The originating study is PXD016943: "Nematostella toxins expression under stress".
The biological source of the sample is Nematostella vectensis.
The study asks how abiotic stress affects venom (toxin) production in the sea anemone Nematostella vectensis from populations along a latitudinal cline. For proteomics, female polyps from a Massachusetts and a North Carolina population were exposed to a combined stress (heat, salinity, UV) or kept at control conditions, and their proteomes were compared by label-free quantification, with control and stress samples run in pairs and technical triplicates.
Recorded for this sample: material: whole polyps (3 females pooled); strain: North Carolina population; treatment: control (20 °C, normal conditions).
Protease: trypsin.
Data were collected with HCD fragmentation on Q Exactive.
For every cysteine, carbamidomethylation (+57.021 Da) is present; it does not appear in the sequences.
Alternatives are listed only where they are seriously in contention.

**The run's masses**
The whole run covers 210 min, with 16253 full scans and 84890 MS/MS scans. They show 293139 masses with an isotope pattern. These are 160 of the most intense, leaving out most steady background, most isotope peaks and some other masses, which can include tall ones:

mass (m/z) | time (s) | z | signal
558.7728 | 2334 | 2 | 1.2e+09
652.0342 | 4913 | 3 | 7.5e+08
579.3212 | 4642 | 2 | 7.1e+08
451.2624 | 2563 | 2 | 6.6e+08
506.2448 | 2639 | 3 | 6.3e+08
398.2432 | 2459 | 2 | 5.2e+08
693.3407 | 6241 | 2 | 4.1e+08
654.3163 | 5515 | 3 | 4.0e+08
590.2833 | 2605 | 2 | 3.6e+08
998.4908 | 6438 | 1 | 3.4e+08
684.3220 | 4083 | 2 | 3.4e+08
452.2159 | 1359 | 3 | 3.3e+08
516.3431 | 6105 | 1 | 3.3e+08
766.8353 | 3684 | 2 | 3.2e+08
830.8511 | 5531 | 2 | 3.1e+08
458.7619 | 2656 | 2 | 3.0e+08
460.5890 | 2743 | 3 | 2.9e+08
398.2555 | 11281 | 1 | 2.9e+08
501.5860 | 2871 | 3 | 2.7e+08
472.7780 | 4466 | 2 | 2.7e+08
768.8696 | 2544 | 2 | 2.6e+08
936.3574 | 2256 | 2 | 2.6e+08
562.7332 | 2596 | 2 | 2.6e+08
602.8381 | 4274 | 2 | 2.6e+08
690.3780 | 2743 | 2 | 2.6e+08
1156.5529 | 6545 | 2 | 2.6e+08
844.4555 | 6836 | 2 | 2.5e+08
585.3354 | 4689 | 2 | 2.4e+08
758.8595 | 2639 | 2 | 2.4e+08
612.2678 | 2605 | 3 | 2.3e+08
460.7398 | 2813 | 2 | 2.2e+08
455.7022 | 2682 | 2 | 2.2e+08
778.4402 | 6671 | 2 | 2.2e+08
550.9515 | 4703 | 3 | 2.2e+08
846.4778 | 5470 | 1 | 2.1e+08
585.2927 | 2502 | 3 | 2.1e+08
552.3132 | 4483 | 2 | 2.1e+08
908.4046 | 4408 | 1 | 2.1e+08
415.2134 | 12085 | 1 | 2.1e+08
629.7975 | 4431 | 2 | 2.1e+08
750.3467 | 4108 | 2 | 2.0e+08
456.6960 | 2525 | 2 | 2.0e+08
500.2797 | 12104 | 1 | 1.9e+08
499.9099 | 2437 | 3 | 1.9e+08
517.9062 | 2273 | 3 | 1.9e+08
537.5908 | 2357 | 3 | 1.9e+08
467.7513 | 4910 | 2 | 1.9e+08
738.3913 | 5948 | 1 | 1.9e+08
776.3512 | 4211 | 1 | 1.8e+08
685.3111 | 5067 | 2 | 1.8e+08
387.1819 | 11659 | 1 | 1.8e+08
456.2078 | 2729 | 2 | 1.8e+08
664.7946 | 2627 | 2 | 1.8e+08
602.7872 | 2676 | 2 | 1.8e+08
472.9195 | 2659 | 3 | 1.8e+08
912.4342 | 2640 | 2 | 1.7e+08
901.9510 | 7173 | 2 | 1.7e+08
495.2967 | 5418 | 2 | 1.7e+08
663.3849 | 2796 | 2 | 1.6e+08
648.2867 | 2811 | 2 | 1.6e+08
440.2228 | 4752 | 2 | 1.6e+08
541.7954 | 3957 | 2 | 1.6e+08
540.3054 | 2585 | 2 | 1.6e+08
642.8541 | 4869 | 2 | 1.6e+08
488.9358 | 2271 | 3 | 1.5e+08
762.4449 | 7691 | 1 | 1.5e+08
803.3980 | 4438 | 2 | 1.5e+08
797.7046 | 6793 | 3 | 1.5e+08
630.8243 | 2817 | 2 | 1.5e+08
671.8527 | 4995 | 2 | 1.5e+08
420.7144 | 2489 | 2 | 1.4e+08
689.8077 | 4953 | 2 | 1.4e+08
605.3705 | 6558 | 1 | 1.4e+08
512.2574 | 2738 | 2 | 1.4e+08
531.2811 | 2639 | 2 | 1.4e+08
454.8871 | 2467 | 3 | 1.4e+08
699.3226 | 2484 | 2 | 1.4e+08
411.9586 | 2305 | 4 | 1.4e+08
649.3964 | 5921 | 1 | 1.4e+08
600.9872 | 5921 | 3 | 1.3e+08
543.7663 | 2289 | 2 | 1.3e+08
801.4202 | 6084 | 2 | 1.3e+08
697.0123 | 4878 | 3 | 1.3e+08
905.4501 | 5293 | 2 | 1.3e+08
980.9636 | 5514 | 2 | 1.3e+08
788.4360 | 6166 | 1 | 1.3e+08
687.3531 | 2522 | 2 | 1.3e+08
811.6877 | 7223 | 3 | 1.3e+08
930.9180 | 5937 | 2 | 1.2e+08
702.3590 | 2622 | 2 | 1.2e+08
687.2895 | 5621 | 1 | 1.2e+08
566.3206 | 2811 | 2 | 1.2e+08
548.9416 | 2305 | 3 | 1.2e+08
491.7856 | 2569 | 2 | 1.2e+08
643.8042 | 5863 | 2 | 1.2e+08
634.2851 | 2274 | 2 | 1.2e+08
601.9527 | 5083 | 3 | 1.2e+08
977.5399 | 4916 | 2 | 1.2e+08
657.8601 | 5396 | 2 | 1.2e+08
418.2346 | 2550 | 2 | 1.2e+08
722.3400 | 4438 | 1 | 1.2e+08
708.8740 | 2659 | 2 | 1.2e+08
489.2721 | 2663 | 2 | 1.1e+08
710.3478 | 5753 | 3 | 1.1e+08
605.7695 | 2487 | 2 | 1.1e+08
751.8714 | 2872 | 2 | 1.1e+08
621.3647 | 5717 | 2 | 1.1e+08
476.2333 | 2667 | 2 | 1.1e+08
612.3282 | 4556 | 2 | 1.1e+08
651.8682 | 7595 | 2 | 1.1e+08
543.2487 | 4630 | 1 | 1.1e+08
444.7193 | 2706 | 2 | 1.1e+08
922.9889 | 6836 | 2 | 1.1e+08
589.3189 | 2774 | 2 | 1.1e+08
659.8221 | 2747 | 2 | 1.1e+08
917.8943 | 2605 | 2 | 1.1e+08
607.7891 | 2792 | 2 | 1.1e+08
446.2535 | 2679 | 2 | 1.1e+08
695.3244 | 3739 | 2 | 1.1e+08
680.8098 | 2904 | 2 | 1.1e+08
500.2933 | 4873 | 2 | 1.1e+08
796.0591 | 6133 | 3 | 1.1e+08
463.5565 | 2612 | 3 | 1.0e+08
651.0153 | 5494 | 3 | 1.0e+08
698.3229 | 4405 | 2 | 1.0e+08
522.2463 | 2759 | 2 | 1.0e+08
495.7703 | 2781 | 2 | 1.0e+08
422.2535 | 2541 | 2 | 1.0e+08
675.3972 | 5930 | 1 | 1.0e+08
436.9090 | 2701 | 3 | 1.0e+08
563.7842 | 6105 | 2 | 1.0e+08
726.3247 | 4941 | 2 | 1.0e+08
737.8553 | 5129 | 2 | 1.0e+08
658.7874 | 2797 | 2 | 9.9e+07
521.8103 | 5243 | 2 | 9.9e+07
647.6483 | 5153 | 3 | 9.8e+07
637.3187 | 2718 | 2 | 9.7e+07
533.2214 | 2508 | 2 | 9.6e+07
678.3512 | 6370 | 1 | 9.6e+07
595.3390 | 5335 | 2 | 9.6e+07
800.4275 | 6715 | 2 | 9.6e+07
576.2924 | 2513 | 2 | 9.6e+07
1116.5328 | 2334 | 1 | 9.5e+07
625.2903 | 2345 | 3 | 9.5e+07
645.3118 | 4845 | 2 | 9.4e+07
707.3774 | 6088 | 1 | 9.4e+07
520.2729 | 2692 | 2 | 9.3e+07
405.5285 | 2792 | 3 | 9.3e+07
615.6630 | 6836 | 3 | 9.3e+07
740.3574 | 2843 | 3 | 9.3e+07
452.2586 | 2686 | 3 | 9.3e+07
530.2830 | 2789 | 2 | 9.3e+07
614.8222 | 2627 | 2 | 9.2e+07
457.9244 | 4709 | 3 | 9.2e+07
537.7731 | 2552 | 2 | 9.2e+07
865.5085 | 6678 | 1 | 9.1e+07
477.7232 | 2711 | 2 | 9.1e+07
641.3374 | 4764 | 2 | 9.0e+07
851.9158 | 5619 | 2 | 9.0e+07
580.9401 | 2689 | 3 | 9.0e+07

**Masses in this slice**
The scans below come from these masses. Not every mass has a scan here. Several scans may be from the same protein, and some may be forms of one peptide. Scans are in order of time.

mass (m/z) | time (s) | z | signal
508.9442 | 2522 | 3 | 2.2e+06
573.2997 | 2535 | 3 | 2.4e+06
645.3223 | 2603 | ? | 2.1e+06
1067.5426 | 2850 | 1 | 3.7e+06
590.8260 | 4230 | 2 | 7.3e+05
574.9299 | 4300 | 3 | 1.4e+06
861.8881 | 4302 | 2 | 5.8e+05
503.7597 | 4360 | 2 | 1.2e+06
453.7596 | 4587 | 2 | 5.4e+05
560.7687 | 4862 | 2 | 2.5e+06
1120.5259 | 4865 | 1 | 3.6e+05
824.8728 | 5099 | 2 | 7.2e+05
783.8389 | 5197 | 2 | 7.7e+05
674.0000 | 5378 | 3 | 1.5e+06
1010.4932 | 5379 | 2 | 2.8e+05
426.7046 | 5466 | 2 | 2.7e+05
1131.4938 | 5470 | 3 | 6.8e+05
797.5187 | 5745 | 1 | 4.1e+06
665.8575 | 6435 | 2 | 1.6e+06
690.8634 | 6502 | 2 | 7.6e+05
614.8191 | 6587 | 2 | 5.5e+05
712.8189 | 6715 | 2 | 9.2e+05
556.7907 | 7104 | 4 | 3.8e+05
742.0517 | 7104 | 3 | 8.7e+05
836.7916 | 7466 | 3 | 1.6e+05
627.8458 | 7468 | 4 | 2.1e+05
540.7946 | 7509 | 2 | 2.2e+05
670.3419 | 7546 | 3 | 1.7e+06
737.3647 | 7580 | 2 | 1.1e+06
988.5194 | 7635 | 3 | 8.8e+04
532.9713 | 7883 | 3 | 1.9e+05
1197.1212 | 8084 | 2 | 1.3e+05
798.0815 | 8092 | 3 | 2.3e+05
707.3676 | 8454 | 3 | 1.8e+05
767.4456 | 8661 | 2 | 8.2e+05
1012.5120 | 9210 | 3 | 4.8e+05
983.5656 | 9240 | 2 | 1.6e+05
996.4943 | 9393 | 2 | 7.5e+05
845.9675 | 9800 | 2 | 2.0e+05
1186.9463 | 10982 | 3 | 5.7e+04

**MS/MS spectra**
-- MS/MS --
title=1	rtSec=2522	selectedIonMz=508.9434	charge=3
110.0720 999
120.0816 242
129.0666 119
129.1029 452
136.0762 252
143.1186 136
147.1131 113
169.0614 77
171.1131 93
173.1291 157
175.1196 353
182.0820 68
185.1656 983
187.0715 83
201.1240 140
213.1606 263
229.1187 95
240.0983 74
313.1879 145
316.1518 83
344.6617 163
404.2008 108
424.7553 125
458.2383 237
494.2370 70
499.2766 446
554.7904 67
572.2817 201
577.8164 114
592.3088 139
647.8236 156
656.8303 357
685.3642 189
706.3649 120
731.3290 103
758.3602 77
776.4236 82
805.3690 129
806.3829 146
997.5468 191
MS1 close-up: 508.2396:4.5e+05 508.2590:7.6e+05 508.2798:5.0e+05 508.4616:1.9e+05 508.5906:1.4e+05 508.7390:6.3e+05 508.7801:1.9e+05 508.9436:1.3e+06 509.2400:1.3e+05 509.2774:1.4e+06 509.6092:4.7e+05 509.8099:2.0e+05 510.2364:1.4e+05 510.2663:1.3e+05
Shortlist:
1. IVEGEPSKINPADR (99%)
Explained peaks: [(175.12, "y1"), (458.24, "y4"), (572.28, "y5"), (685.36, "y6"), (997.55, "y9"), (499.28, "y9^2"), (592.31, "y11^2"), (656.83, "y12^2"), (706.36, "y13^2"), (213.16, "b2"), (554.79, "y10-18^2"), (647.82, "y12-18^2"), (185.17, "a2"), (169.06, "int EG-18"), (187.07, "int EG"), (201.12, "int VE-28"), (229.12, "int VE"), (313.19, "int PSK")]

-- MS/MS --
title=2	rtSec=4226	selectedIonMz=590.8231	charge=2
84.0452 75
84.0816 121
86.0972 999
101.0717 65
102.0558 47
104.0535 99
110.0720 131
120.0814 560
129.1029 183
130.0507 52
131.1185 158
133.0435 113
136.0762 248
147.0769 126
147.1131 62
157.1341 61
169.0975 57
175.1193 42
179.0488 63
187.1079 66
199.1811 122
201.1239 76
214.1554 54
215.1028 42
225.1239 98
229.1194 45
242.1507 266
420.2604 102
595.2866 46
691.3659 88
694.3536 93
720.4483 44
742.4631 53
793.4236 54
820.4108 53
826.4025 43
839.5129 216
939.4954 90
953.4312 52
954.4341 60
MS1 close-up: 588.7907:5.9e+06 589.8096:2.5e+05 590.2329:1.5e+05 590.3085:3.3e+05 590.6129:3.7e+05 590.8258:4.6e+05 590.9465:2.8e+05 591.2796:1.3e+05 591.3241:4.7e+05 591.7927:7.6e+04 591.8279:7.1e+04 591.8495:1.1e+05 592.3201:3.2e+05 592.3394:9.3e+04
Shortlist:
1. IQLDATGHVVQ (65%)
2. another sequence or form (35%)
Explained peaks: [(147.08, "y1"), (826.40, "y8"), (939.50, "y9"), (242.15, "b2"), (130.05, "y1-17"), (229.12, "y2-17"), (694.35, "y7-17"), (225.12, "b2-17"), (214.16, "a2"), (84.05, "imm. Q-17"), (86.10, "imm. L/I"), (101.07, "imm. Q"), (110.07, "imm. H")]

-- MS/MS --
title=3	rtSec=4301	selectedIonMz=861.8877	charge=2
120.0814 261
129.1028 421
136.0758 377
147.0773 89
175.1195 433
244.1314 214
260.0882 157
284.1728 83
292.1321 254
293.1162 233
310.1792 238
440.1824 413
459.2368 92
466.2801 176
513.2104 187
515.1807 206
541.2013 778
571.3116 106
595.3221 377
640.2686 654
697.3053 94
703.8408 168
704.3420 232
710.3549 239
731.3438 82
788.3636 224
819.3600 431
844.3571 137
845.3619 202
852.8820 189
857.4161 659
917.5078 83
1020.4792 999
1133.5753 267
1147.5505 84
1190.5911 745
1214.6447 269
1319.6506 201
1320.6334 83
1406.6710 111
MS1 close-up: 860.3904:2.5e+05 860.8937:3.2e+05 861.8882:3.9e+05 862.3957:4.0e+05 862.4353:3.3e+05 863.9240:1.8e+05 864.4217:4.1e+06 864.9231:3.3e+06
Shortlist:
1. GSGDSEGLYFDEYKR (99%)
Explained peaks: [(175.12, "y1"), (466.28, "y3"), (595.32, "y4"), (710.35, "y5"), (857.42, "y6"), (1020.48, "y7"), (1133.58, "y8"), (1190.59, "y9"), (1319.65, "y10"), (1406.67, "y11"), (703.84, "y11^2"), (515.18, "b6-18"), (852.88, "prec-18^2"), (260.09, "int SGD"), (293.12, "int EY"), (120.08, "imm. F"), (136.08, "imm. Y"), (704.34, "y11^2 13C")]

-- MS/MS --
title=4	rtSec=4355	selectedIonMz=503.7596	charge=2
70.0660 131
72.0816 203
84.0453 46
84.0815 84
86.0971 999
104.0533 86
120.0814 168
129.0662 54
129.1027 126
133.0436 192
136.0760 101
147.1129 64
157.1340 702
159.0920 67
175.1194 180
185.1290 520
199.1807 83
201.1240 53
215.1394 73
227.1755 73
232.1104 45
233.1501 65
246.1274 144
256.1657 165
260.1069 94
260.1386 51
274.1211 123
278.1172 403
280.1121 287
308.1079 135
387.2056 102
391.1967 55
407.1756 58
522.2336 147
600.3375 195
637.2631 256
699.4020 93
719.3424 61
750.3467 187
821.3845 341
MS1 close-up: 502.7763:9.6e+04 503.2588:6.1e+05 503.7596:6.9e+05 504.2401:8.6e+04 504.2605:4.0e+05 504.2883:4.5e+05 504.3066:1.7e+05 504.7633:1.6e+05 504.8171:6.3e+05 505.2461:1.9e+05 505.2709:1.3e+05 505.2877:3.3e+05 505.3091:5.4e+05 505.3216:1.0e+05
Shortlist:
1. CFVPDLQK (85%)
2. another sequence or form (15%)
Explained peaks: [(147.11, "y1"), (600.34, "y5"), (699.40, "y6"), (308.11, "b2"), (407.18, "b3"), (129.10, "y1-18"), (133.04, "a1"), (280.11, "a2"), (70.07, "imm. P"), (72.08, "imm. V"), (84.05, "imm. Q-17"), (84.08, "imm. K-17"), (86.10, "imm. L/I"), (120.08, "imm. F")]

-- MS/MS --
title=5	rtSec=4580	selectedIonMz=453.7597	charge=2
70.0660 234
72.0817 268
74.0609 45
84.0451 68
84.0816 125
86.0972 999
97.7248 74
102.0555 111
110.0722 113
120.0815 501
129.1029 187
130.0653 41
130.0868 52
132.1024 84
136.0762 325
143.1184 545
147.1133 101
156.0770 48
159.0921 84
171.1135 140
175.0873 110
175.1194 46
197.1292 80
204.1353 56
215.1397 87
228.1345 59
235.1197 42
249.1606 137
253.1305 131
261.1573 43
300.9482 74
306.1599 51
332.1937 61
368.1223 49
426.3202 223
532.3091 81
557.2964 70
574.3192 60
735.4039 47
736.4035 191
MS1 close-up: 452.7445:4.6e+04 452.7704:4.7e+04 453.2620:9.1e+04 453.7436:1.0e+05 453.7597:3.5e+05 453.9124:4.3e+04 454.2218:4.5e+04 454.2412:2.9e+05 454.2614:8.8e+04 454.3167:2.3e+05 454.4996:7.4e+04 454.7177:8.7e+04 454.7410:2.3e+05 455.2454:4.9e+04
Shortlist:
1. GLGFSIAGGK (99%)
Explained peaks: [(147.11, "y1"), (204.14, "y2"), (261.16, "y3"), (332.19, "y4"), (532.31, "y6"), (736.40, "y8"), (171.11, "b2"), (228.13, "b3"), (129.10, "y1-18"), (130.09, "y1-17"), (143.12, "a2"), (84.08, "imm. K-17"), (86.10, "imm. L/I"), (120.08, "imm. F")]

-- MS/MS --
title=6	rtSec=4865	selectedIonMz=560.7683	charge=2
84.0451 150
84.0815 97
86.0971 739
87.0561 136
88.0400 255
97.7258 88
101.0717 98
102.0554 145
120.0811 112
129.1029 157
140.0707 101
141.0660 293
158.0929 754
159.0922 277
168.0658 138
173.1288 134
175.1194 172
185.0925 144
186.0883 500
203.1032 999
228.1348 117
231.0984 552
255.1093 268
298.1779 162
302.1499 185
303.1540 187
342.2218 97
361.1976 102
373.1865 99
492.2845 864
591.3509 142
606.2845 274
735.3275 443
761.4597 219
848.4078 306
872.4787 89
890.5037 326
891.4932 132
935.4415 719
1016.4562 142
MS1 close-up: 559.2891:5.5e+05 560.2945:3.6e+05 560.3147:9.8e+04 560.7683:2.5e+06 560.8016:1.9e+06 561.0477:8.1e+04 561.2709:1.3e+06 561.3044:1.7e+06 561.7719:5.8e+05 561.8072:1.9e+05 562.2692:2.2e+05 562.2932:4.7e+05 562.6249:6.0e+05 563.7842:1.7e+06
Shortlist:
1. NASLENMWR (99%)
Explained peaks: [(175.12, "y1"), (361.20, "y2"), (606.28, "y4"), (735.33, "y5"), (848.41, "y6"), (935.44, "y7"), (186.09, "b2"), (255.11, "b3-18"), (87.06, "a1"), (158.09, "a2"), (84.05, "imm. E-18"), (86.10, "imm. L/I"), (102.06, "imm. E"), (159.09, "imm. W")]
Another precursor seems to contribute: TEEGLVPTFK, charge 2, m/z 560.80; its peaks: b2 231.10, y4 492.28, y5 591.35, y7 761.46, y8 890.50

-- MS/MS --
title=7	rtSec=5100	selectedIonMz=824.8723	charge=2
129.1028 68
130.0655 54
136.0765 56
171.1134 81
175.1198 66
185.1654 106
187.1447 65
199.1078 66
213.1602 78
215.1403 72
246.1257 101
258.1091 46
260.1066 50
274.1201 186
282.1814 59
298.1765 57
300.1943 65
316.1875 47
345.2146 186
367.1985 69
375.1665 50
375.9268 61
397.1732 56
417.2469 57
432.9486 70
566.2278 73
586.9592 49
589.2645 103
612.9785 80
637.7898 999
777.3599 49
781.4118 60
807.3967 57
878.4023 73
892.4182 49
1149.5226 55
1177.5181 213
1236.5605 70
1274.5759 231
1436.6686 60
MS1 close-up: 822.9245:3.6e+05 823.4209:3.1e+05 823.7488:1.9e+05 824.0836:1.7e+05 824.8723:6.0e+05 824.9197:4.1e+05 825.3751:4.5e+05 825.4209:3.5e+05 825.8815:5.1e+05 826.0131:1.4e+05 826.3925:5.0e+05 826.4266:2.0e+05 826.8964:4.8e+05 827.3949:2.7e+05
Shortlist:
1. SWTPPSDTGGMDIER (99%)
Explained peaks: [(175.12, "y1"), (417.25, "y3"), (777.36, "y7"), (878.40, "y8"), (1177.52, "y11"), (589.26, "y11^2"), (1274.58, "y12"), (637.79, "y12^2"), (274.12, "b2"), (375.17, "b3"), (246.13, "a2"), (171.11, "int TP-28"), (199.11, "int TP"), (397.17, "int PPSD")]

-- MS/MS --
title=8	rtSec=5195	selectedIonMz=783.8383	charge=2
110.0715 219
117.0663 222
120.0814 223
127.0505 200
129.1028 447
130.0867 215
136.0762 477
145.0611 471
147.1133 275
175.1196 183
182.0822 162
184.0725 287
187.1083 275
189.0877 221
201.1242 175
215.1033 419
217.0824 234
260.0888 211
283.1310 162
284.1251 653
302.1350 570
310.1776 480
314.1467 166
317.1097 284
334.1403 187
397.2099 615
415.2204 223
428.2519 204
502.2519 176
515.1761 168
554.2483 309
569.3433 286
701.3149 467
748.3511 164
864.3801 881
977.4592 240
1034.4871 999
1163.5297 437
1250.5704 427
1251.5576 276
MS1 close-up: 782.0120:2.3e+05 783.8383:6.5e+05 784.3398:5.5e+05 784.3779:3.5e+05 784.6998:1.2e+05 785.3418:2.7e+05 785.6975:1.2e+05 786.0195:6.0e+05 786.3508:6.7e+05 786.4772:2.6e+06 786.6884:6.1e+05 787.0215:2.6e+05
Against scan 3, the neutral mass is about 156.10 Da lighter. Shifted by that mass: scan 3's y3 to 310.18 (y2 here), y5 to 554.25 (y4 here), y6 to 701.31 (y5 here), y7 to 864.38 (y6 here), y8 to 977.46 (y7 here).
Shortlist:
1. GSGDSEGLYFDEYK (99%)
Explained peaks: [(147.11, "y1"), (310.18, "y2"), (554.25, "y4"), (701.31, "y5"), (864.38, "y6"), (977.46, "y7"), (1034.49, "y8"), (1163.53, "y9"), (1250.57, "y10"), (145.06, "b2"), (317.11, "b4"), (129.10, "y1-18"), (130.09, "y1-17"), (127.05, "b2-18"), (184.07, "b3-18"), (515.18, "b6-18"), (117.07, "a2"), (189.09, "int SE-28"), (217.08, "int SE"), (260.09, "int SGD"), (120.08, "imm. F"), (136.08, "imm. Y")]

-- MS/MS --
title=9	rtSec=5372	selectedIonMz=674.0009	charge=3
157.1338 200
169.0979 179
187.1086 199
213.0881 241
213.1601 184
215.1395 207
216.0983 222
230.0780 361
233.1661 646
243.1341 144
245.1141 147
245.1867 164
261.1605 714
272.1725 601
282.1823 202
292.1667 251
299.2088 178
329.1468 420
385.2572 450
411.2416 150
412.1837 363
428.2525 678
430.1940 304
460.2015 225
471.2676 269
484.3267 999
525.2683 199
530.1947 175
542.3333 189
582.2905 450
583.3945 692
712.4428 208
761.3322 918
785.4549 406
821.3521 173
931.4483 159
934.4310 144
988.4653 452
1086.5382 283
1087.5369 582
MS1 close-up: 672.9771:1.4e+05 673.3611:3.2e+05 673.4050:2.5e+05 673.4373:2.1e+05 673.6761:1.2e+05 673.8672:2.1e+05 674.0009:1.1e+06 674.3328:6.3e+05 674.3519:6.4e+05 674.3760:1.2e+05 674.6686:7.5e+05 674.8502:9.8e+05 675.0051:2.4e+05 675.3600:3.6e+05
Shortlist:
1. YKPMDDAIGDDSEVVIPR (90%)
Explained peaks: [(272.17, "y2"), (385.26, "y3"), (484.33, "y4"), (583.39, "y5"), (712.44, "y6"), (1086.54, "y10"), (292.17, "b2"), (821.35, "b7"), (934.43, "b8"), (530.19, "int PMDDA")]

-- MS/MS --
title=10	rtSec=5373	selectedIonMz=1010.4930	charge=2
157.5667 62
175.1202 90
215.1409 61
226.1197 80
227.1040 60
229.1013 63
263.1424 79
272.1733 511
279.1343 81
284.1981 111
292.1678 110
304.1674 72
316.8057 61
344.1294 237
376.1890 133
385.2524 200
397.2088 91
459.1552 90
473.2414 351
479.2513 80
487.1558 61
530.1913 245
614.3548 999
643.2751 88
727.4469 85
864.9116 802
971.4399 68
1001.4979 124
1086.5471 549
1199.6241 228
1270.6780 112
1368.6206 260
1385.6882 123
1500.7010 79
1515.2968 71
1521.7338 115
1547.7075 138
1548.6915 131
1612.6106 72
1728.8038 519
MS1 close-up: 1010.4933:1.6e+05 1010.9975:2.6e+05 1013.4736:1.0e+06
The same neutral mass as scan 9, in a different charge state and at about the same time. Shared peaks include scan 9's b2, y2, y3 and y10.
Shortlist:
1. YKPMDDAIGDDSEVVIPR (99%)
Explained peaks: [(175.12, "y1"), (272.17, "y2"), (385.25, "y3"), (1086.55, "y10"), (1199.62, "y11"), (1270.68, "y12"), (1385.69, "y13"), (1500.70, "y14"), (1728.80, "y16"), (864.91, "y16^2"), (292.17, "b2"), (1001.50, "prec-18^2"), (229.10, "int PM"), (344.13, "int PMD"), (459.16, "int PMDD"), (530.19, "int PMDDA"), (643.28, "int PMDDAI")]

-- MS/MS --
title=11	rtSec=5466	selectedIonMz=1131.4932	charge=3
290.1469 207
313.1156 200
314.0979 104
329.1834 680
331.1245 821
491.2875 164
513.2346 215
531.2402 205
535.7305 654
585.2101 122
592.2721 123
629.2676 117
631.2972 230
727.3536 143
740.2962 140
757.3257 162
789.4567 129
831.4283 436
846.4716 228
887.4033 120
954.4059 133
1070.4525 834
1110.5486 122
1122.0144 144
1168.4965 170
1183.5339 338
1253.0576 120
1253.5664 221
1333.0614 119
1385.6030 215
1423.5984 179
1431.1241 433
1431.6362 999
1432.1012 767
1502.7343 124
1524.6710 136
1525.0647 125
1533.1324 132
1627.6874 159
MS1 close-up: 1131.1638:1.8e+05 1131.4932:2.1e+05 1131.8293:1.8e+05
Shortlist:
1. SIQSDPVCGINGGYNMAGNASDLPTDQSHDDR selected as M+1 (80%)
2. SIQSDPVCGIN[+0.9840]GGYNMAGNASDLPTDQSHDDR (5%)
3. another sequence or form (15%)
The 1 Da shift has two readings: isotope or deamidation.
Explained peaks (best match): [(290.15, "y2"), (629.27, "y5"), (757.33, "y6"), (1070.45, "y9"), (535.73, "y9^2"), (1183.53, "y10"), (592.27, "y10^2"), (1385.60, "y12"), (1627.69, "y15"), (1253.06, "y24^2"), (1333.06, "y25^2"), (1431.12, "y27^2"), (329.18, "b3"), (531.24, "b5"), (727.35, "b7"), (887.40, "b8"), (740.30, "y6-17"), (513.23, "b5-18"), (1431.64, "b14-17"), (313.12, "int QSD-18"), (331.12, "int QSD"), (1253.57, "y24^2 13C")]

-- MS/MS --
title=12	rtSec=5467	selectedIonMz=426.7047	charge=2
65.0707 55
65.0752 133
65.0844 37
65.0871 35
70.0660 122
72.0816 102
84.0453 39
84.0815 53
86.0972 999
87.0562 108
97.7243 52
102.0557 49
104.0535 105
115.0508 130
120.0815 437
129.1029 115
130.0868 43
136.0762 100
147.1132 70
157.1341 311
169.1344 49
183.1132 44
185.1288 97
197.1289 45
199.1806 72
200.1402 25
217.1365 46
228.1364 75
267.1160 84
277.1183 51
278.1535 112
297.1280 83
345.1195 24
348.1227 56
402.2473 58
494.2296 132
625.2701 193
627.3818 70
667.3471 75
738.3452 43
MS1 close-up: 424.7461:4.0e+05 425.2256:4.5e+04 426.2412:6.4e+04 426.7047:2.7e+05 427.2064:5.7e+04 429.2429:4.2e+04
Shortlist:
1. NLESMMK (40%)
2. another sequence or form (60%)
Explained peaks: [(147.11, "y1"), (278.15, "y2"), (625.27, "y5"), (738.35, "y6"), (228.14, "b2"), (129.10, "y1-18"), (130.09, "y1-17"), (87.06, "a1"), (200.14, "a2"), (348.12, "int ESM"), (84.05, "imm. E-18"), (84.08, "imm. K-17"), (86.10, "imm. L/I"), (102.06, "imm. E"), (104.05, "imm. M")]

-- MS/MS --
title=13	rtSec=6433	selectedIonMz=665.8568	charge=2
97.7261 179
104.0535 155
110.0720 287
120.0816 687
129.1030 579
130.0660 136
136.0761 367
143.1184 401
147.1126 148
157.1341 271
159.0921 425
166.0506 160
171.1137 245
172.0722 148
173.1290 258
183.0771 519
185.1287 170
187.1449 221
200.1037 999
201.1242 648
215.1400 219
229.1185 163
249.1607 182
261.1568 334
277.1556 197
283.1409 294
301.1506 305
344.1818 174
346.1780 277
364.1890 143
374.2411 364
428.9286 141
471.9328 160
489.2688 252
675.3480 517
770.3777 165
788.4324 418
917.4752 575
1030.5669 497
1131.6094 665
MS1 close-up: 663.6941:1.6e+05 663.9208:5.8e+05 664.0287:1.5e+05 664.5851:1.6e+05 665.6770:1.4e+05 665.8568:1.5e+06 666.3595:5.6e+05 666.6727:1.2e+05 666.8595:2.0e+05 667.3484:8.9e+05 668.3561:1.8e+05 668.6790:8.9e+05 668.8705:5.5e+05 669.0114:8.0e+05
Shortlist:
1. AQTLEIWDLGGK (99%)
Explained peaks: [(147.11, "y1"), (261.16, "y3"), (374.24, "y4"), (489.27, "y5"), (675.35, "y6"), (788.43, "y7"), (917.48, "y8"), (1030.57, "y9"), (1131.61, "y10"), (200.10, "b2"), (301.15, "b3"), (129.10, "y1-18"), (183.08, "b2-17"), (283.14, "b3-18"), (143.12, "int LG-28"), (171.11, "int LG"), (187.14, "int TL-28"), (201.12, "int DL-28"), (215.14, "int TL"), (229.12, "int DL"), (344.18, "int TLE"), (159.09, "imm. W")]

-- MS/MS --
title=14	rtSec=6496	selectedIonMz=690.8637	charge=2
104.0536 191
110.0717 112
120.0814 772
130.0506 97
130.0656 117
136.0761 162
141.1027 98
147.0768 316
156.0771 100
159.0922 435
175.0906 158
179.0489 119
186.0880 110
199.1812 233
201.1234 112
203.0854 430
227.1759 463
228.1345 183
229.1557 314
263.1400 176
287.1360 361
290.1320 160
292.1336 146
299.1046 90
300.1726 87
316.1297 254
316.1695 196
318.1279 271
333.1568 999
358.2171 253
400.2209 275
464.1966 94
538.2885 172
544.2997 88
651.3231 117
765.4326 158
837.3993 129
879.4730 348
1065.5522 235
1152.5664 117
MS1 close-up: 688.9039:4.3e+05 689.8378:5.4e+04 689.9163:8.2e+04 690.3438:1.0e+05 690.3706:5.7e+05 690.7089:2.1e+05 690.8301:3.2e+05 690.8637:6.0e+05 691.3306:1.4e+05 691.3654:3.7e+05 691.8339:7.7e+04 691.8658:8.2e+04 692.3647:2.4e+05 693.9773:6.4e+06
Shortlist:
1. MALWNARPPDPL (99%)
Explained peaks: [(229.16, "y2"), (538.29, "y5"), (765.43, "y7"), (879.47, "y8"), (1065.55, "y9"), (203.09, "b2"), (316.17, "b3"), (1152.57, "b10"), (175.09, "a2"), (104.05, "imm. M"), (159.09, "imm. W")]

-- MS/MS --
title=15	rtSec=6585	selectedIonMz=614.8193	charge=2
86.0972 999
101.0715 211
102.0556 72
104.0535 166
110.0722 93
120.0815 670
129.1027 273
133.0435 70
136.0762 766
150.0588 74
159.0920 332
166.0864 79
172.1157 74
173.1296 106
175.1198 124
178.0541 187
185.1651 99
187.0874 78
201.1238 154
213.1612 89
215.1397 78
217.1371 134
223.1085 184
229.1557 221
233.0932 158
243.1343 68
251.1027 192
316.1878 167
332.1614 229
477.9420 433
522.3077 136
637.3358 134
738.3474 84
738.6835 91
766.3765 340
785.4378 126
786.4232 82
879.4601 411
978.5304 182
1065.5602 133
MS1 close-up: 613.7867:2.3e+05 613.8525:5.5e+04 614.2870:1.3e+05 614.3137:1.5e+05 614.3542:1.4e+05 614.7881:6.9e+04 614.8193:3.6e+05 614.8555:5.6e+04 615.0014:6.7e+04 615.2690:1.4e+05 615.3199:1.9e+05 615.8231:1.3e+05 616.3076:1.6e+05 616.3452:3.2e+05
Shortlist:
1. YSVLEDFSLR (99%)
Explained peaks: [(175.12, "y1"), (522.31, "y4"), (637.34, "y5"), (766.38, "y6"), (879.46, "y7"), (978.53, "y8"), (1065.56, "y9"), (251.10, "b2"), (233.09, "b2-18"), (332.16, "b3-18"), (223.11, "a2"), (173.13, "int SL-28"), (185.17, "int VL-28"), (201.12, "int SL"), (213.16, "int VL"), (215.14, "int LE-28"), (243.13, "int LE"), (86.10, "imm. L/I"), (102.06, "imm. E"), (120.08, "imm. F"), (136.08, "imm. Y")]

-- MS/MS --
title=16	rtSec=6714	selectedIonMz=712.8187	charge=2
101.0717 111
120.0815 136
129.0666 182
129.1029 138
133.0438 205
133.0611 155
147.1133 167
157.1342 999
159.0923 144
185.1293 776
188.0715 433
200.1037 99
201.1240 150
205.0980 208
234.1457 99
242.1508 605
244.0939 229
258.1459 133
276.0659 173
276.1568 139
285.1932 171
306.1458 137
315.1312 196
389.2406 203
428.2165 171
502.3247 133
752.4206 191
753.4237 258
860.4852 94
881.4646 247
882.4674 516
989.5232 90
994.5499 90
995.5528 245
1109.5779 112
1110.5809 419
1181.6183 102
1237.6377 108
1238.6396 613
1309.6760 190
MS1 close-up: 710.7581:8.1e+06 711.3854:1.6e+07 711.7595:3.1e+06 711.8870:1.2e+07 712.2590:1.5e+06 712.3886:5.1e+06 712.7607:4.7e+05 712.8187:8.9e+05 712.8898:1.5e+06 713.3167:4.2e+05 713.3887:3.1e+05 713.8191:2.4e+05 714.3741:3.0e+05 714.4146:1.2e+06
Shortlist:
1. DCCEVIDWISK (90%)
Explained peaks: [(147.11, "y1"), (234.15, "y2"), (860.49, "y7"), (276.07, "b2"), (129.10, "y1-18"), (133.04, "imm. C(cam)"), (159.09, "imm. W")]
Another precursor seems to contribute: LAGADIESYLLEK, charge 2, m/z 711.39; its peaks: b2 185.13, b3 242.15, y2 276.16, y3 389.24, b5 428.22, y4 502.32, y6 752.42, y7 881.46, y8 994.55, y9 1109.58, y11 1237.64

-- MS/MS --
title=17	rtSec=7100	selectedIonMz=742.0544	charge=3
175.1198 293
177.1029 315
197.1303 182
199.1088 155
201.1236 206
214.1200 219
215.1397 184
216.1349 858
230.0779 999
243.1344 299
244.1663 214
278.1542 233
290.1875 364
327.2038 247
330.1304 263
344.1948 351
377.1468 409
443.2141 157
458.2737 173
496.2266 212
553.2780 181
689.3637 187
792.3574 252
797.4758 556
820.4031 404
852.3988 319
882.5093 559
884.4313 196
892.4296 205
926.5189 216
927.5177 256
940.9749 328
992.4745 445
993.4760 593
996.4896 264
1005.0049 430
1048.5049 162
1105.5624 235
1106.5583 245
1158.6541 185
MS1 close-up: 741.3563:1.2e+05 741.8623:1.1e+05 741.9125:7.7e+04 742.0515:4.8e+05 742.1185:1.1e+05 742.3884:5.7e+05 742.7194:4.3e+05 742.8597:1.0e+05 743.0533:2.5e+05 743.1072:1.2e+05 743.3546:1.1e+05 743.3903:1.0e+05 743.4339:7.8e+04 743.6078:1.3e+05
Shortlist:
1. SKQLETVESELKNLESMMK (90%)
Explained peaks: [(278.15, "y2"), (496.23, "y4"), (852.40, "y7"), (884.43, "y15^2"), (940.97, "y16^2"), (1005.00, "y17^2"), (216.13, "b2"), (344.19, "b3"), (996.49, "y17-17^2"), (199.11, "b2-17")]

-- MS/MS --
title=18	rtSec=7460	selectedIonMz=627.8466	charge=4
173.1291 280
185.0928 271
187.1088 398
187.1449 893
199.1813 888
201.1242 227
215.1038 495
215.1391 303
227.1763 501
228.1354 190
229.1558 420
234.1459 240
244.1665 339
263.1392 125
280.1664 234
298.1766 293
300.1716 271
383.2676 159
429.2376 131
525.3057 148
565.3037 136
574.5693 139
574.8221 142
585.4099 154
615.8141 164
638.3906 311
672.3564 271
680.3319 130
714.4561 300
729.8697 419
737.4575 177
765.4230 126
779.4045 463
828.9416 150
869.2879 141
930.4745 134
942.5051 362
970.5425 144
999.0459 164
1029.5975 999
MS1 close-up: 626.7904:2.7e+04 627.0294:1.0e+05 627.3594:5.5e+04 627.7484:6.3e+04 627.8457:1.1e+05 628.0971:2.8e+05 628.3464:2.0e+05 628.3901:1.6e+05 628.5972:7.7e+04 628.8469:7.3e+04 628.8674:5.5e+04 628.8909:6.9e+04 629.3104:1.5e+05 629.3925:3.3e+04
Shortlist:
1. VDPSLIGGLVVDLGDKHIDMSISK (99%)
Explained peaks: [(234.15, "y2"), (565.30, "y5"), (680.33, "y6"), (930.47, "y8"), (615.81, "y11^2"), (672.36, "y12^2"), (729.87, "y13^2"), (779.40, "y14^2"), (828.94, "y15^2"), (942.51, "y18^2"), (999.05, "y19^2"), (765.42, "y22^3"), (215.10, "b2"), (187.11, "a2"), (228.14, "int IGG"), (280.17, "int PSL-18"), (298.18, "int PSL"), (525.31, "int PSLIGG")]

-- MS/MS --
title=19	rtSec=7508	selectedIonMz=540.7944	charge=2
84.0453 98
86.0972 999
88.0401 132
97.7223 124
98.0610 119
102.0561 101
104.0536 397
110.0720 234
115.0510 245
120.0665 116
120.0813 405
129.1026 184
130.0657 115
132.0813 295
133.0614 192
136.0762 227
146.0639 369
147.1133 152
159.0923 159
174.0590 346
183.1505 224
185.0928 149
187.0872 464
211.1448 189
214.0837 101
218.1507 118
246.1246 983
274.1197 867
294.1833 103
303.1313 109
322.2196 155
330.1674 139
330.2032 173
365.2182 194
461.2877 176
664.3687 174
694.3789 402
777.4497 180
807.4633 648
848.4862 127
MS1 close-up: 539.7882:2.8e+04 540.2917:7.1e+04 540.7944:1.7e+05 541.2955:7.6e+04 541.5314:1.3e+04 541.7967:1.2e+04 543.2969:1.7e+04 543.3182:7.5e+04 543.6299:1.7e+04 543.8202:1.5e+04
Shortlist:
1. SWLSEIFAK (99%)
Explained peaks: [(147.11, "y1"), (218.15, "y2"), (365.22, "y3"), (694.38, "y6"), (807.46, "y7"), (274.12, "b2"), (129.10, "y1-18"), (246.12, "a2"), (330.17, "int LSE"), (84.05, "imm. E-18"), (86.10, "imm. L/I"), (102.06, "imm. E"), (120.08, "imm. F"), (159.09, "imm. W")]

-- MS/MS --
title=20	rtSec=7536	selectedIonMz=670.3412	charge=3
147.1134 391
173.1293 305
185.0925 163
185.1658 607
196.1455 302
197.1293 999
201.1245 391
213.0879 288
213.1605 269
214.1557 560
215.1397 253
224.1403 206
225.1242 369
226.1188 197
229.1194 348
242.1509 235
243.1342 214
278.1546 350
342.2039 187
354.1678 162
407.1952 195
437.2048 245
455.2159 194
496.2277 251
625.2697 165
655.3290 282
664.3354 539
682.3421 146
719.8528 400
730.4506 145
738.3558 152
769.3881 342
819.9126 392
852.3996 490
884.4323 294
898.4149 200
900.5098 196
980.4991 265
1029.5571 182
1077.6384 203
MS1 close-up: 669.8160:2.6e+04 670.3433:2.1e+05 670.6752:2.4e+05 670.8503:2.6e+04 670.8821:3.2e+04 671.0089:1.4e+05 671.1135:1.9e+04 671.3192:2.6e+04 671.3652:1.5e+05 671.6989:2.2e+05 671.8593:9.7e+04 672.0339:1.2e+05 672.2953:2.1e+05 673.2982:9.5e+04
Against scan 17, the neutral mass is about 215.14 Da lighter. Recurring here: that scan's y2, y4, y7 and y15^2.
Shortlist:
1. QLETVESELKNLESMMK (99%)
Explained peaks: [(147.11, "y1"), (278.15, "y2"), (496.23, "y4"), (625.27, "y5"), (738.36, "y6"), (852.40, "y7"), (980.50, "y8"), (655.33, "y11^2"), (719.85, "y12^2"), (769.39, "y13^2"), (819.91, "y14^2"), (884.43, "y15^2"), (242.15, "b2"), (224.14, "b2-18"), (225.12, "b2-17"), (354.17, "b3-17"), (455.22, "b4-17"), (682.34, "b6-18"), (898.41, "b8-18"), (214.16, "a2"), (664.34, "prec-18^3"), (173.13, "int TV-28"), (201.12, "int TV"), (215.14, "int LE-28"), (229.12, "int VE"), (243.13, "int LE")]

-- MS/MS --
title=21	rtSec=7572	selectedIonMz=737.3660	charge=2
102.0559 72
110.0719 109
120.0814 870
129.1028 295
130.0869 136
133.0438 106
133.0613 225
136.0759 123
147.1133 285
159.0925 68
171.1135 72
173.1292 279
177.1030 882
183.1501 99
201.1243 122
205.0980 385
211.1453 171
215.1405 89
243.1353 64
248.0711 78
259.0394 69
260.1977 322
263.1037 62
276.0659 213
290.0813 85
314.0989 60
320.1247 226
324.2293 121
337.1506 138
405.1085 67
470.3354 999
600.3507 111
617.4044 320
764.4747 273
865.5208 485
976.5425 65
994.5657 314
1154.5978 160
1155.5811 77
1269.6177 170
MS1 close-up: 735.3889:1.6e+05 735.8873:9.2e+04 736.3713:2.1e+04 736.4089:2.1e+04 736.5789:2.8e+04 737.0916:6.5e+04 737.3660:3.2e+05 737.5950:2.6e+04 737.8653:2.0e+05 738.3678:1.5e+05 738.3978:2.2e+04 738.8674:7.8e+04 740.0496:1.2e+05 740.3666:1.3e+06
Shortlist:
1. GFDCETFFPILK (99%)
Explained peaks: [(147.11, "y1"), (260.20, "y2"), (470.34, "y4"), (617.40, "y5"), (764.47, "y6"), (865.52, "y7"), (994.57, "y8"), (1154.60, "y9"), (1269.62, "y10"), (205.10, "b2"), (320.12, "b3"), (129.10, "y1-18"), (130.09, "y1-17"), (177.10, "a2"), (183.15, "int PI-28"), (211.15, "int PI"), (248.07, "int DC-28"), (263.10, "int FD"), (276.07, "int DC"), (290.08, "int CE"), (324.23, "int PIL"), (405.11, "int DCE"), (102.06, "imm. E"), (120.08, "imm. F"), (133.04, "imm. C(cam)")]

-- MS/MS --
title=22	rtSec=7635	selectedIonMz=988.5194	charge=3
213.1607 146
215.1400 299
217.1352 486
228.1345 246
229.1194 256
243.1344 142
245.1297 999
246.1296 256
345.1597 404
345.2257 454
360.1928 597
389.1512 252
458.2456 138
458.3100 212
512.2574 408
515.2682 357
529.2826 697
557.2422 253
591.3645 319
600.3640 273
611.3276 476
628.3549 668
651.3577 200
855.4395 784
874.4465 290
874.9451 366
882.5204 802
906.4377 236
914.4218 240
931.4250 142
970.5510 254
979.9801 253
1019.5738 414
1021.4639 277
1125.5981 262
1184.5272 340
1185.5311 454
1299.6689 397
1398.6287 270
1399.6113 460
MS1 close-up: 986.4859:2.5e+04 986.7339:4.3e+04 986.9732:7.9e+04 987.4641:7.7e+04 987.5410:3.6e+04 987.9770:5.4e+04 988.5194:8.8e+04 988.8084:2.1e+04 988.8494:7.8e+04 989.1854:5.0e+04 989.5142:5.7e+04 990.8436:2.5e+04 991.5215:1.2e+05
Shortlist:
1. HDVSVLGFPEVELELSSDQPQAQIAVR (90%)
Explained peaks: [(345.23, "y3"), (458.31, "y4"), (882.52, "y8"), (1125.60, "y10"), (1299.67, "y12"), (855.44, "b8")]

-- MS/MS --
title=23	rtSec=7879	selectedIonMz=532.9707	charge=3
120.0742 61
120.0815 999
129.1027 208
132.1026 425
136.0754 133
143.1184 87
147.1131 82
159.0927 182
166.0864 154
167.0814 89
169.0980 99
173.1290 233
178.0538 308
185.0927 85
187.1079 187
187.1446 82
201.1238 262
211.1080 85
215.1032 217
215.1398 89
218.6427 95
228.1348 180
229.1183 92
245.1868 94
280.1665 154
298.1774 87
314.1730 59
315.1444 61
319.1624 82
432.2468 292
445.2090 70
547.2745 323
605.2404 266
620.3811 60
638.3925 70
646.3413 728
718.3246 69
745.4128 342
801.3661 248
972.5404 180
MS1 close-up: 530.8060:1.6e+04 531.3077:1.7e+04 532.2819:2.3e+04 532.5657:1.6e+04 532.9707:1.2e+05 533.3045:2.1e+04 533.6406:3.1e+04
Shortlist:
1. VDPSLIGGLVVDLGDK (99%)
Explained peaks: [(147.11, "y1"), (319.16, "y3"), (432.25, "y4"), (547.27, "y5"), (646.34, "y6"), (745.41, "y7"), (972.54, "y10"), (215.10, "b2"), (129.10, "y1-18"), (187.11, "a2"), (228.13, "int IGG"), (280.17, "int PSL-18"), (298.18, "int PSL"), (314.17, "int VVD")]

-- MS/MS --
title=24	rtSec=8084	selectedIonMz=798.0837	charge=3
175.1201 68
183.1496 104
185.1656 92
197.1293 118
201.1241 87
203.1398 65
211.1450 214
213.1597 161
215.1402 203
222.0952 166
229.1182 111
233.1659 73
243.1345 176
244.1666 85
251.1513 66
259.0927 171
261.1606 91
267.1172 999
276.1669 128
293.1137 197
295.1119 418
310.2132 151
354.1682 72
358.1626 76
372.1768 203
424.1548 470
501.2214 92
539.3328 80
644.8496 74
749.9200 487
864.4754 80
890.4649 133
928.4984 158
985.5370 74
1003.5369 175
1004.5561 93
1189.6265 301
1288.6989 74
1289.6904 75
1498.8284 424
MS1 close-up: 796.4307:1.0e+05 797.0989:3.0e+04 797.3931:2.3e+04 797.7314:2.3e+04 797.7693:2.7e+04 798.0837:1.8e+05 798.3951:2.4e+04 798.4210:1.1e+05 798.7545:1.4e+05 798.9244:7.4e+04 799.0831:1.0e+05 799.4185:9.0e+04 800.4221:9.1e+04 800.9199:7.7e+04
Shortlist:
1. MYEIEEVPLVWIELKDETR (99%)
Explained peaks: [(175.12, "y1"), (276.17, "y2"), (890.46, "y7"), (1003.54, "y8"), (1189.63, "y9"), (1288.70, "y10"), (644.85, "y10^2"), (1498.83, "y12"), (749.92, "y12^2"), (928.50, "y15^2"), (295.11, "b2"), (424.15, "b3"), (985.54, "y8-18"), (267.12, "a2"), (183.15, "int PL-28"), (185.17, "int LV-28"), (197.13, "int VP"), (201.12, "int EV-28"), (211.15, "int PL"), (213.16, "int LV"), (215.14, "int EI-28"), (229.12, "int EV"), (243.13, "int EI"), (259.09, "int EE"), (293.11, "int YE"), (310.21, "int VPL"), (354.17, "int EIE-18"), (358.16, "int EEV"), (372.18, "int EIE"), (501.22, "int EIEE")]

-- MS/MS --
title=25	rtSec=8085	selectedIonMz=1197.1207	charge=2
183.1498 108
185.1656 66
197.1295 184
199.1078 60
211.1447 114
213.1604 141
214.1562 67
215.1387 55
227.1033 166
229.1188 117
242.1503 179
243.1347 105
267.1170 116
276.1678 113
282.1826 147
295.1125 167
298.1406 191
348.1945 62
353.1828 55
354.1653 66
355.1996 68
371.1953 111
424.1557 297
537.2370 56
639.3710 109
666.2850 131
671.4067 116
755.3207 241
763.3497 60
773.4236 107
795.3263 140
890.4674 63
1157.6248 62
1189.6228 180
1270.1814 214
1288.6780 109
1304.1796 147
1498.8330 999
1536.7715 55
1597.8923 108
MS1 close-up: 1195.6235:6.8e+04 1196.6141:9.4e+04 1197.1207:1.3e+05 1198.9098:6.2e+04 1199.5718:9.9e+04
Shortlist:
1. MYEIEEVPLVWIELKDETR selected as M+1 (99%)
Explained peaks: [(276.17, "y2"), (890.47, "y7"), (1189.62, "y9"), (1288.68, "y10"), (1498.83, "y12"), (1597.89, "y13"), (295.11, "b2"), (424.16, "b3"), (537.24, "b4"), (666.29, "b5"), (795.33, "b6"), (267.12, "a2"), (183.15, "int PL-28"), (185.17, "int LV-28"), (197.13, "int VP"), (211.14, "int PL"), (213.16, "int LV"), (215.14, "int EI-28"), (229.12, "int EV"), (243.13, "int EI")]

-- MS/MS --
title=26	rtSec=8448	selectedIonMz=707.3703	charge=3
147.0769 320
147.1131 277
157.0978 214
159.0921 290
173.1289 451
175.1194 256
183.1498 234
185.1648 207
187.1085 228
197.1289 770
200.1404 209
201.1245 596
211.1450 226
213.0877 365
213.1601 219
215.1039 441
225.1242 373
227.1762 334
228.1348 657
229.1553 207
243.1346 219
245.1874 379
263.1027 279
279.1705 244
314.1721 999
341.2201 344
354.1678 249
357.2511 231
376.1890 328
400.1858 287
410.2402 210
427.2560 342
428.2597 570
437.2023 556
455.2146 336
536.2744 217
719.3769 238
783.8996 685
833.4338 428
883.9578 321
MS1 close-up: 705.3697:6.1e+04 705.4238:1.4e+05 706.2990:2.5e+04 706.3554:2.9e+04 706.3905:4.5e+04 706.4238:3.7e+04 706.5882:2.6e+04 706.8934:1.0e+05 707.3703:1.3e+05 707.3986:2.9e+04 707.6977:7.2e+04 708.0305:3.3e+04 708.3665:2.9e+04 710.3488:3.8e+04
Shortlist:
1. [-17.0265]-QLETVESELKNLESMMKK (90%)
Explained peaks: [(147.11, "y1"), (719.38, "y12^2"), (783.90, "y13^2"), (833.43, "y14^2"), (883.96, "y15^2"), (225.12, "b2"), (354.17, "b3"), (455.21, "b4"), (437.20, "b4-18"), (536.27, "b5-18"), (197.13, "a2")]

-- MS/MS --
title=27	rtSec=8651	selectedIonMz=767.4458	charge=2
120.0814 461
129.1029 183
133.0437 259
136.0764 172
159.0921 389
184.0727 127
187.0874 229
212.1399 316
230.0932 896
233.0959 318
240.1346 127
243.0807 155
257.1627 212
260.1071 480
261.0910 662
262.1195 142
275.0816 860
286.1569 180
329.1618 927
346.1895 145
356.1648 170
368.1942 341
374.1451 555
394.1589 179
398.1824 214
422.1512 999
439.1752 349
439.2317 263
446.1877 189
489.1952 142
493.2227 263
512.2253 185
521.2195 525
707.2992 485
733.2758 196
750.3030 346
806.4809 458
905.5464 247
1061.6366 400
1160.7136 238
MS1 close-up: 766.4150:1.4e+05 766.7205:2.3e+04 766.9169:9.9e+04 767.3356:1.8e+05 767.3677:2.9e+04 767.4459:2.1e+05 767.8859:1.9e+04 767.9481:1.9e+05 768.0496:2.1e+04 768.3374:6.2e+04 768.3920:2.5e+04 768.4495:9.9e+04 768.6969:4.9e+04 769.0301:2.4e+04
Shortlist:
1. EMIVGVVPILVDHL (90%)
Explained peaks: [(806.48, "y7"), (905.55, "y8"), (1061.64, "y10"), (1160.71, "y11"), (261.09, "b2"), (243.08, "b2-18"), (356.16, "b3-18"), (233.10, "a2")]

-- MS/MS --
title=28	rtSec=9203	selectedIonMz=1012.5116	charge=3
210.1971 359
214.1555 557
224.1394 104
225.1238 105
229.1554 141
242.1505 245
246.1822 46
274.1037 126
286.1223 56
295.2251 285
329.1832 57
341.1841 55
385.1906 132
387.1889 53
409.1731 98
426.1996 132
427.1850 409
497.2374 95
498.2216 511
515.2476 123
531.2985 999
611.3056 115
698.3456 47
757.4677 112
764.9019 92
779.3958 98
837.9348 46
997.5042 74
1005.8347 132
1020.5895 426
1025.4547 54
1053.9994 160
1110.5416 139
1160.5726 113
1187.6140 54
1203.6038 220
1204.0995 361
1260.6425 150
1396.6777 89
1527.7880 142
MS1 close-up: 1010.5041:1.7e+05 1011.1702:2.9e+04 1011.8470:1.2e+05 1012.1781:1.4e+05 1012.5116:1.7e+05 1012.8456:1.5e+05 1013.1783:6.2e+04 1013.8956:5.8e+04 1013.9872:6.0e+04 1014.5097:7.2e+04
Shortlist:
1. QLSDAISVIGMEDFPDKWEDLLPGMVK selected as M+2 (90%)
Explained peaks: [(246.18, "y2"), (531.30, "y5"), (757.47, "y7"), (1187.61, "y10"), (1527.79, "y13"), (837.93, "y14^2"), (1054.00, "y18^2"), (1110.54, "y19^2"), (1203.60, "y21^2"), (1396.68, "y25^2"), (242.15, "b2"), (329.18, "b3"), (515.25, "b5"), (229.16, "y2-17"), (224.14, "b2-18"), (225.12, "b2-17"), (426.20, "b4-18"), (427.19, "b4-17"), (497.24, "b5-18"), (498.22, "b5-17"), (611.31, "b6-17"), (214.16, "a2"), (1005.83, "prec-18^3"), (274.10, "int SDA"), (286.12, "int PGM"), (341.18, "int PDK"), (385.19, "int PGMV"), (387.19, "int LSDA"), (1204.10, "y21^2 13C")]

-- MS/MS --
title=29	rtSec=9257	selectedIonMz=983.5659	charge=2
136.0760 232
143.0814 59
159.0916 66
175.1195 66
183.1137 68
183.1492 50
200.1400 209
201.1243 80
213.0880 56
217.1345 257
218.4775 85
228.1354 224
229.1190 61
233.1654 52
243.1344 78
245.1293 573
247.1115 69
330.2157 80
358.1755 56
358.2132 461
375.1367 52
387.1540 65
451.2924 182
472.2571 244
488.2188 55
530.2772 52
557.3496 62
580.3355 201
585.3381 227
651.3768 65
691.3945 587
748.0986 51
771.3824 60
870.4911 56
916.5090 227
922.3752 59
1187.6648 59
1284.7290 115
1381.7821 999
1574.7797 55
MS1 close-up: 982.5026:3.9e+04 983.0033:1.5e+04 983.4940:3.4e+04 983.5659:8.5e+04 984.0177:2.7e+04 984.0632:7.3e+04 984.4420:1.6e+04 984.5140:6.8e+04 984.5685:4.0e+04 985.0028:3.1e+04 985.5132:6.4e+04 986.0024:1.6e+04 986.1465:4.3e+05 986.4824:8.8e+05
Shortlist:
1. NIPFLPPGITPPLLDFSK (90%)
Explained peaks: [(916.51, "y8"), (1187.66, "y11"), (1284.73, "y12"), (1381.78, "y13"), (691.39, "y13^2"), (228.14, "b2"), (472.26, "b4"), (585.34, "b5"), (200.14, "a2"), (557.35, "a5"), (201.12, "int LD-28"), (217.13, "int PF-28"), (229.12, "int LD"), (245.13, "int PF"), (358.21, "int IPF")]

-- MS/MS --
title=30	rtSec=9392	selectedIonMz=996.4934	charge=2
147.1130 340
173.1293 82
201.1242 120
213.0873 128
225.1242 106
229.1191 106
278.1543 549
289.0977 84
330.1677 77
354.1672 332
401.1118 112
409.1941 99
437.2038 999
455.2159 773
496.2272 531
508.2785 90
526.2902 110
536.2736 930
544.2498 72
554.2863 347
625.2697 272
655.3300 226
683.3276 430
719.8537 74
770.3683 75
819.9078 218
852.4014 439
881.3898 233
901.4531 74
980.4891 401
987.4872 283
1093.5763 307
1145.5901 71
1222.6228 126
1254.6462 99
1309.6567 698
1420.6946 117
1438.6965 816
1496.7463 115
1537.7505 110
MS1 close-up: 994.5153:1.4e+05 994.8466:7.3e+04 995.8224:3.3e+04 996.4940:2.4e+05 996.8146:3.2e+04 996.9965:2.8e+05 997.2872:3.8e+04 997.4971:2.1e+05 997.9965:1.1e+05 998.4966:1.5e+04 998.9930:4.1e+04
Compared with scan 20, this peptide measures about 17.03 Da lighter. The peaks in common include scan 20's y2, y4, y5, y7, y8, y11^2, y12^2 and y14^2. Moved by the same mass: scan 20's b2 to 225.12.
Shortlist:
1. [-17.0265]-QLETVESELKNLESMMK (99%)
Explained peaks: [(147.11, "y1"), (278.15, "y2"), (409.19, "y3"), (496.23, "y4"), (625.27, "y5"), (852.40, "y7"), (980.49, "y8"), (1093.58, "y9"), (1222.62, "y10"), (1309.66, "y11"), (655.33, "y11^2"), (1438.70, "y12"), (719.85, "y12^2"), (1537.75, "y13"), (819.91, "y14^2"), (225.12, "b2"), (354.17, "b3"), (455.22, "b4"), (554.29, "b5"), (683.33, "b6"), (770.37, "b7"), (1496.75, "b13"), (1420.69, "y12-18"), (437.20, "b4-18"), (536.27, "b5-18"), (881.39, "b8-18"), (526.29, "a5"), (987.49, "prec-18^2"), (173.13, "int TV-28"), (201.12, "int TV"), (229.12, "int VE"), (330.17, "int ETV")]

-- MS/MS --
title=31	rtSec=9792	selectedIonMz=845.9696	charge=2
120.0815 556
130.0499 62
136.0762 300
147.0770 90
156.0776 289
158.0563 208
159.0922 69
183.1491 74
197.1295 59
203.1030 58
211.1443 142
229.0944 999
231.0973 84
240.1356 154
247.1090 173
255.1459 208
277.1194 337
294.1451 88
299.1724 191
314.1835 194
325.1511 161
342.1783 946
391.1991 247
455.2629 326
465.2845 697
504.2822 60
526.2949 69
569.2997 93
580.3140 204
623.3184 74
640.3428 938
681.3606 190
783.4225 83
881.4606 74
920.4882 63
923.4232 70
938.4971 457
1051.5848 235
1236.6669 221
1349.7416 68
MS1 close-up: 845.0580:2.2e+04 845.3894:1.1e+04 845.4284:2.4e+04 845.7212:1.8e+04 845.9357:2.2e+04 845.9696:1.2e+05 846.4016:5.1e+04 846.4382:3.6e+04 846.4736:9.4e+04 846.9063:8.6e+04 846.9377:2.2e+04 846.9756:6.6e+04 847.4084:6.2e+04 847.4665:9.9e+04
Shortlist: not identified

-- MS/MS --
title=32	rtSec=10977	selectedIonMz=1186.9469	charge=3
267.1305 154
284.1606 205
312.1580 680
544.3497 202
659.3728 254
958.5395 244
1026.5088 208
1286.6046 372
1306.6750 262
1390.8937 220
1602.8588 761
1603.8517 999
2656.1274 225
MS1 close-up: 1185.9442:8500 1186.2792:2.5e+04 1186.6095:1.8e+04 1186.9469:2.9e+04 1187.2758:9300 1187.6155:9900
Shortlist:
1. LDLGCNELEELPDVVGSLPSLAEFWLDGNLLK selected as M+3 (60%)
2. another sequence or form (40%)
Explained peaks: [(544.35, "y5"), (659.37, "y6"), (958.54, "y8"), (1602.86, "y14"), (1286.60, "b11"), (312.16, "int PDV"), (1603.85, "y14 13C")]

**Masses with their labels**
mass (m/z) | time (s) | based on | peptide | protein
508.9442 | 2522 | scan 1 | IVEGEPSKINPADR | Exportin-2 (A7S4K7)
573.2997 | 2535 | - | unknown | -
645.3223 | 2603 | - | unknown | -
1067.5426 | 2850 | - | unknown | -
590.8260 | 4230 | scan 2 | IQLDATGHVVQ (uncertain) | Xaa-Pro dipeptidyl-peptidase C-terminal domain-containing protein (A7SXL0), if the peptide is right
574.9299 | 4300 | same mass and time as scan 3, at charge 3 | GSGDSEGLYFDEYKR | Xaa-Pro dipeptidyl-peptidase C-terminal domain-containing protein (A7SXL0)
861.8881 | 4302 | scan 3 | GSGDSEGLYFDEYKR | Xaa-Pro dipeptidyl-peptidase C-terminal domain-containing protein (A7SXL0)
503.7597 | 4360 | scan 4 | CFVPDLQK | Exportin-2 (A7S4K7)
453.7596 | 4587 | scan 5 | GLGFSIAGGK | PDZ domain-containing protein (A7SS78)
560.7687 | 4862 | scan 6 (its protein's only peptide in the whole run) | NASLENMWR | Uncharacterized protein (A7SH21) (rests on one peptide)
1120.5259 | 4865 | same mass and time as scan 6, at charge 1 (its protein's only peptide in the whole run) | NASLENMWR | Uncharacterized protein (A7SH21) (rests on one peptide)
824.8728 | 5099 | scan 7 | SWTPPSDTGGMDIER | Uncharacterized protein (A7RYG2)
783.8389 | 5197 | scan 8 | GSGDSEGLYFDEYK | Xaa-Pro dipeptidyl-peptidase C-terminal domain-containing protein (A7SXL0)
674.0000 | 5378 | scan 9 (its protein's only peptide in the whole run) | YKPMDDAIGDDSEVVIPR | Cation-dependent mannose-6-phosphate receptor (A7RP75) (rests on one peptide)
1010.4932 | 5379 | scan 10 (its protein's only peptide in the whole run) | YKPMDDAIGDDSEVVIPR | Cation-dependent mannose-6-phosphate receptor (A7RP75) (rests on one peptide)
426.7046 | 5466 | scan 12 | NLESMMK (only a guess) | Oligomycin sensitivity conferral protein (A7RV43), if the peptide is right
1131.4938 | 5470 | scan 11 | SIQSDPVCGINGGYNMAGNASDLPTDQSHDDR selected as M+1 (uncertain) | Xaa-Pro dipeptidyl-peptidase C-terminal domain-containing protein (A7SXL0)
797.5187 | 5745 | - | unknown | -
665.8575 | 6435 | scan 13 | AQTLEIWDLGGK | Uncharacterized protein (A7SVQ6)
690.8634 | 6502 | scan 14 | MALWNARPPDPL | Xaa-Pro dipeptidyl-peptidase C-terminal domain-containing protein (A7SXL0)
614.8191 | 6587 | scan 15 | YSVLEDFSLR | Uncharacterized protein (A7RYG2)
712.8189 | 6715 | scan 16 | DCCEVIDWISK | Xaa-Pro dipeptidyl-peptidase C-terminal domain-containing protein (A7SXL0)
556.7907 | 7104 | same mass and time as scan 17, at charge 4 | SKQLETVESELKNLESMMK | Oligomycin sensitivity conferral protein (A7RV43)
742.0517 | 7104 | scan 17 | SKQLETVESELKNLESMMK | Oligomycin sensitivity conferral protein (A7RV43)
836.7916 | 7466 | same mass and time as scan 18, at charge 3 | VDPSLIGGLVVDLGDKHIDMSISK | Oligomycin sensitivity conferral protein (A7RV43)
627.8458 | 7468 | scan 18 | VDPSLIGGLVVDLGDKHIDMSISK | Oligomycin sensitivity conferral protein (A7RV43)
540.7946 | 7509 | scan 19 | SWLSEIFAK | Uncharacterized protein (A7SVQ6)
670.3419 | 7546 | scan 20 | QLETVESELKNLESMMK | Oligomycin sensitivity conferral protein (A7RV43)
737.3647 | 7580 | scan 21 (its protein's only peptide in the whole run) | GFDCETFFPILK | Uncharacterized protein (A7S0N9) (rests on one peptide)
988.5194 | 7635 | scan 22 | HDVSVLGFPEVELELSSDQPQAQIAVR | Xaa-Pro dipeptidyl-peptidase C-terminal domain-containing protein (A7SXL0)
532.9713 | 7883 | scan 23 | VDPSLIGGLVVDLGDK | Oligomycin sensitivity conferral protein (A7RV43)
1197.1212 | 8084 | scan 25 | MYEIEEVPLVWIELKDETR selected as M+1 | Xaa-Pro dipeptidyl-peptidase C-terminal domain-containing protein (A7SXL0)
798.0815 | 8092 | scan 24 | MYEIEEVPLVWIELKDETR | Xaa-Pro dipeptidyl-peptidase C-terminal domain-containing protein (A7SXL0)
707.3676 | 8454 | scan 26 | [-17.0265]-QLETVESELKNLESMMKK | Oligomycin sensitivity conferral protein (A7RV43)
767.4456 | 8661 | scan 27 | EMIVGVVPILVDHL | Exportin-2 (A7S4K7)
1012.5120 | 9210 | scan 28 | QLSDAISVIGMEDFPDKWEDLLPGMVK selected as M+2 | Exportin-2 (A7S4K7)
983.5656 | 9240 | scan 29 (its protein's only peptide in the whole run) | NIPFLPPGITPPLLDFSK | (S)-2-hydroxy-acid oxidase (A7REP0) (rests on one peptide)
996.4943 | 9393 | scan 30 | [-17.0265]-QLETVESELKNLESMMK | Oligomycin sensitivity conferral protein (A7RV43)
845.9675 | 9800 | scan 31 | unknown | -
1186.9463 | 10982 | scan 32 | LDLGCNELEELPDVVGSLPSLAEFWLDGNLLK selected as M+3 (uncertain) | PDZ domain-containing protein (A7SS78), if the peptide is right

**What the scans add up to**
- Scans 1, 4, 27 and 28: 4 peptides of Exportin-2 (NEMVEDRAFT_v1g185581, A7S4K7). These scans cover residues 34-47, 68-94, 456-469 and 781-788 of its 926 residues.
- Scans 3, 8, 11, 14, 16, 22, 24 and 25: 7 peptides of Xaa-Pro dipeptidyl-peptidase C-terminal domain-containing protein (NEMVEDRAFT_v1g136834, A7SXL0). These scans cover residues 1-19, 79-93, 98-108, 175-186, 377-408 and 420-446 of its 536 residues. Scan 2 may belong here too.
- Scans 7 and 15: 2 peptides of Uncharacterized protein (NEMVEDRAFT_v1g241555, A7RYG2). These scans cover residues 247-256 and 589-603 of its 788 residues.
- Scans 13 and 19: 2 peptides of Uncharacterized protein (NEMVEDRAFT_v1g247680, A7SVQ6). These scans cover residues 493-504 and 583-591 of its 597 residues.
- Scans 17, 18, 20, 23, 26 and 30: 5 peptides of Oligomycin sensitivity conferral protein (NEMVEDRAFT_v1g94346, A7RV43). These scans cover residues 51-70 and 177-200 of its 213 residues. Scan 12 may belong here too.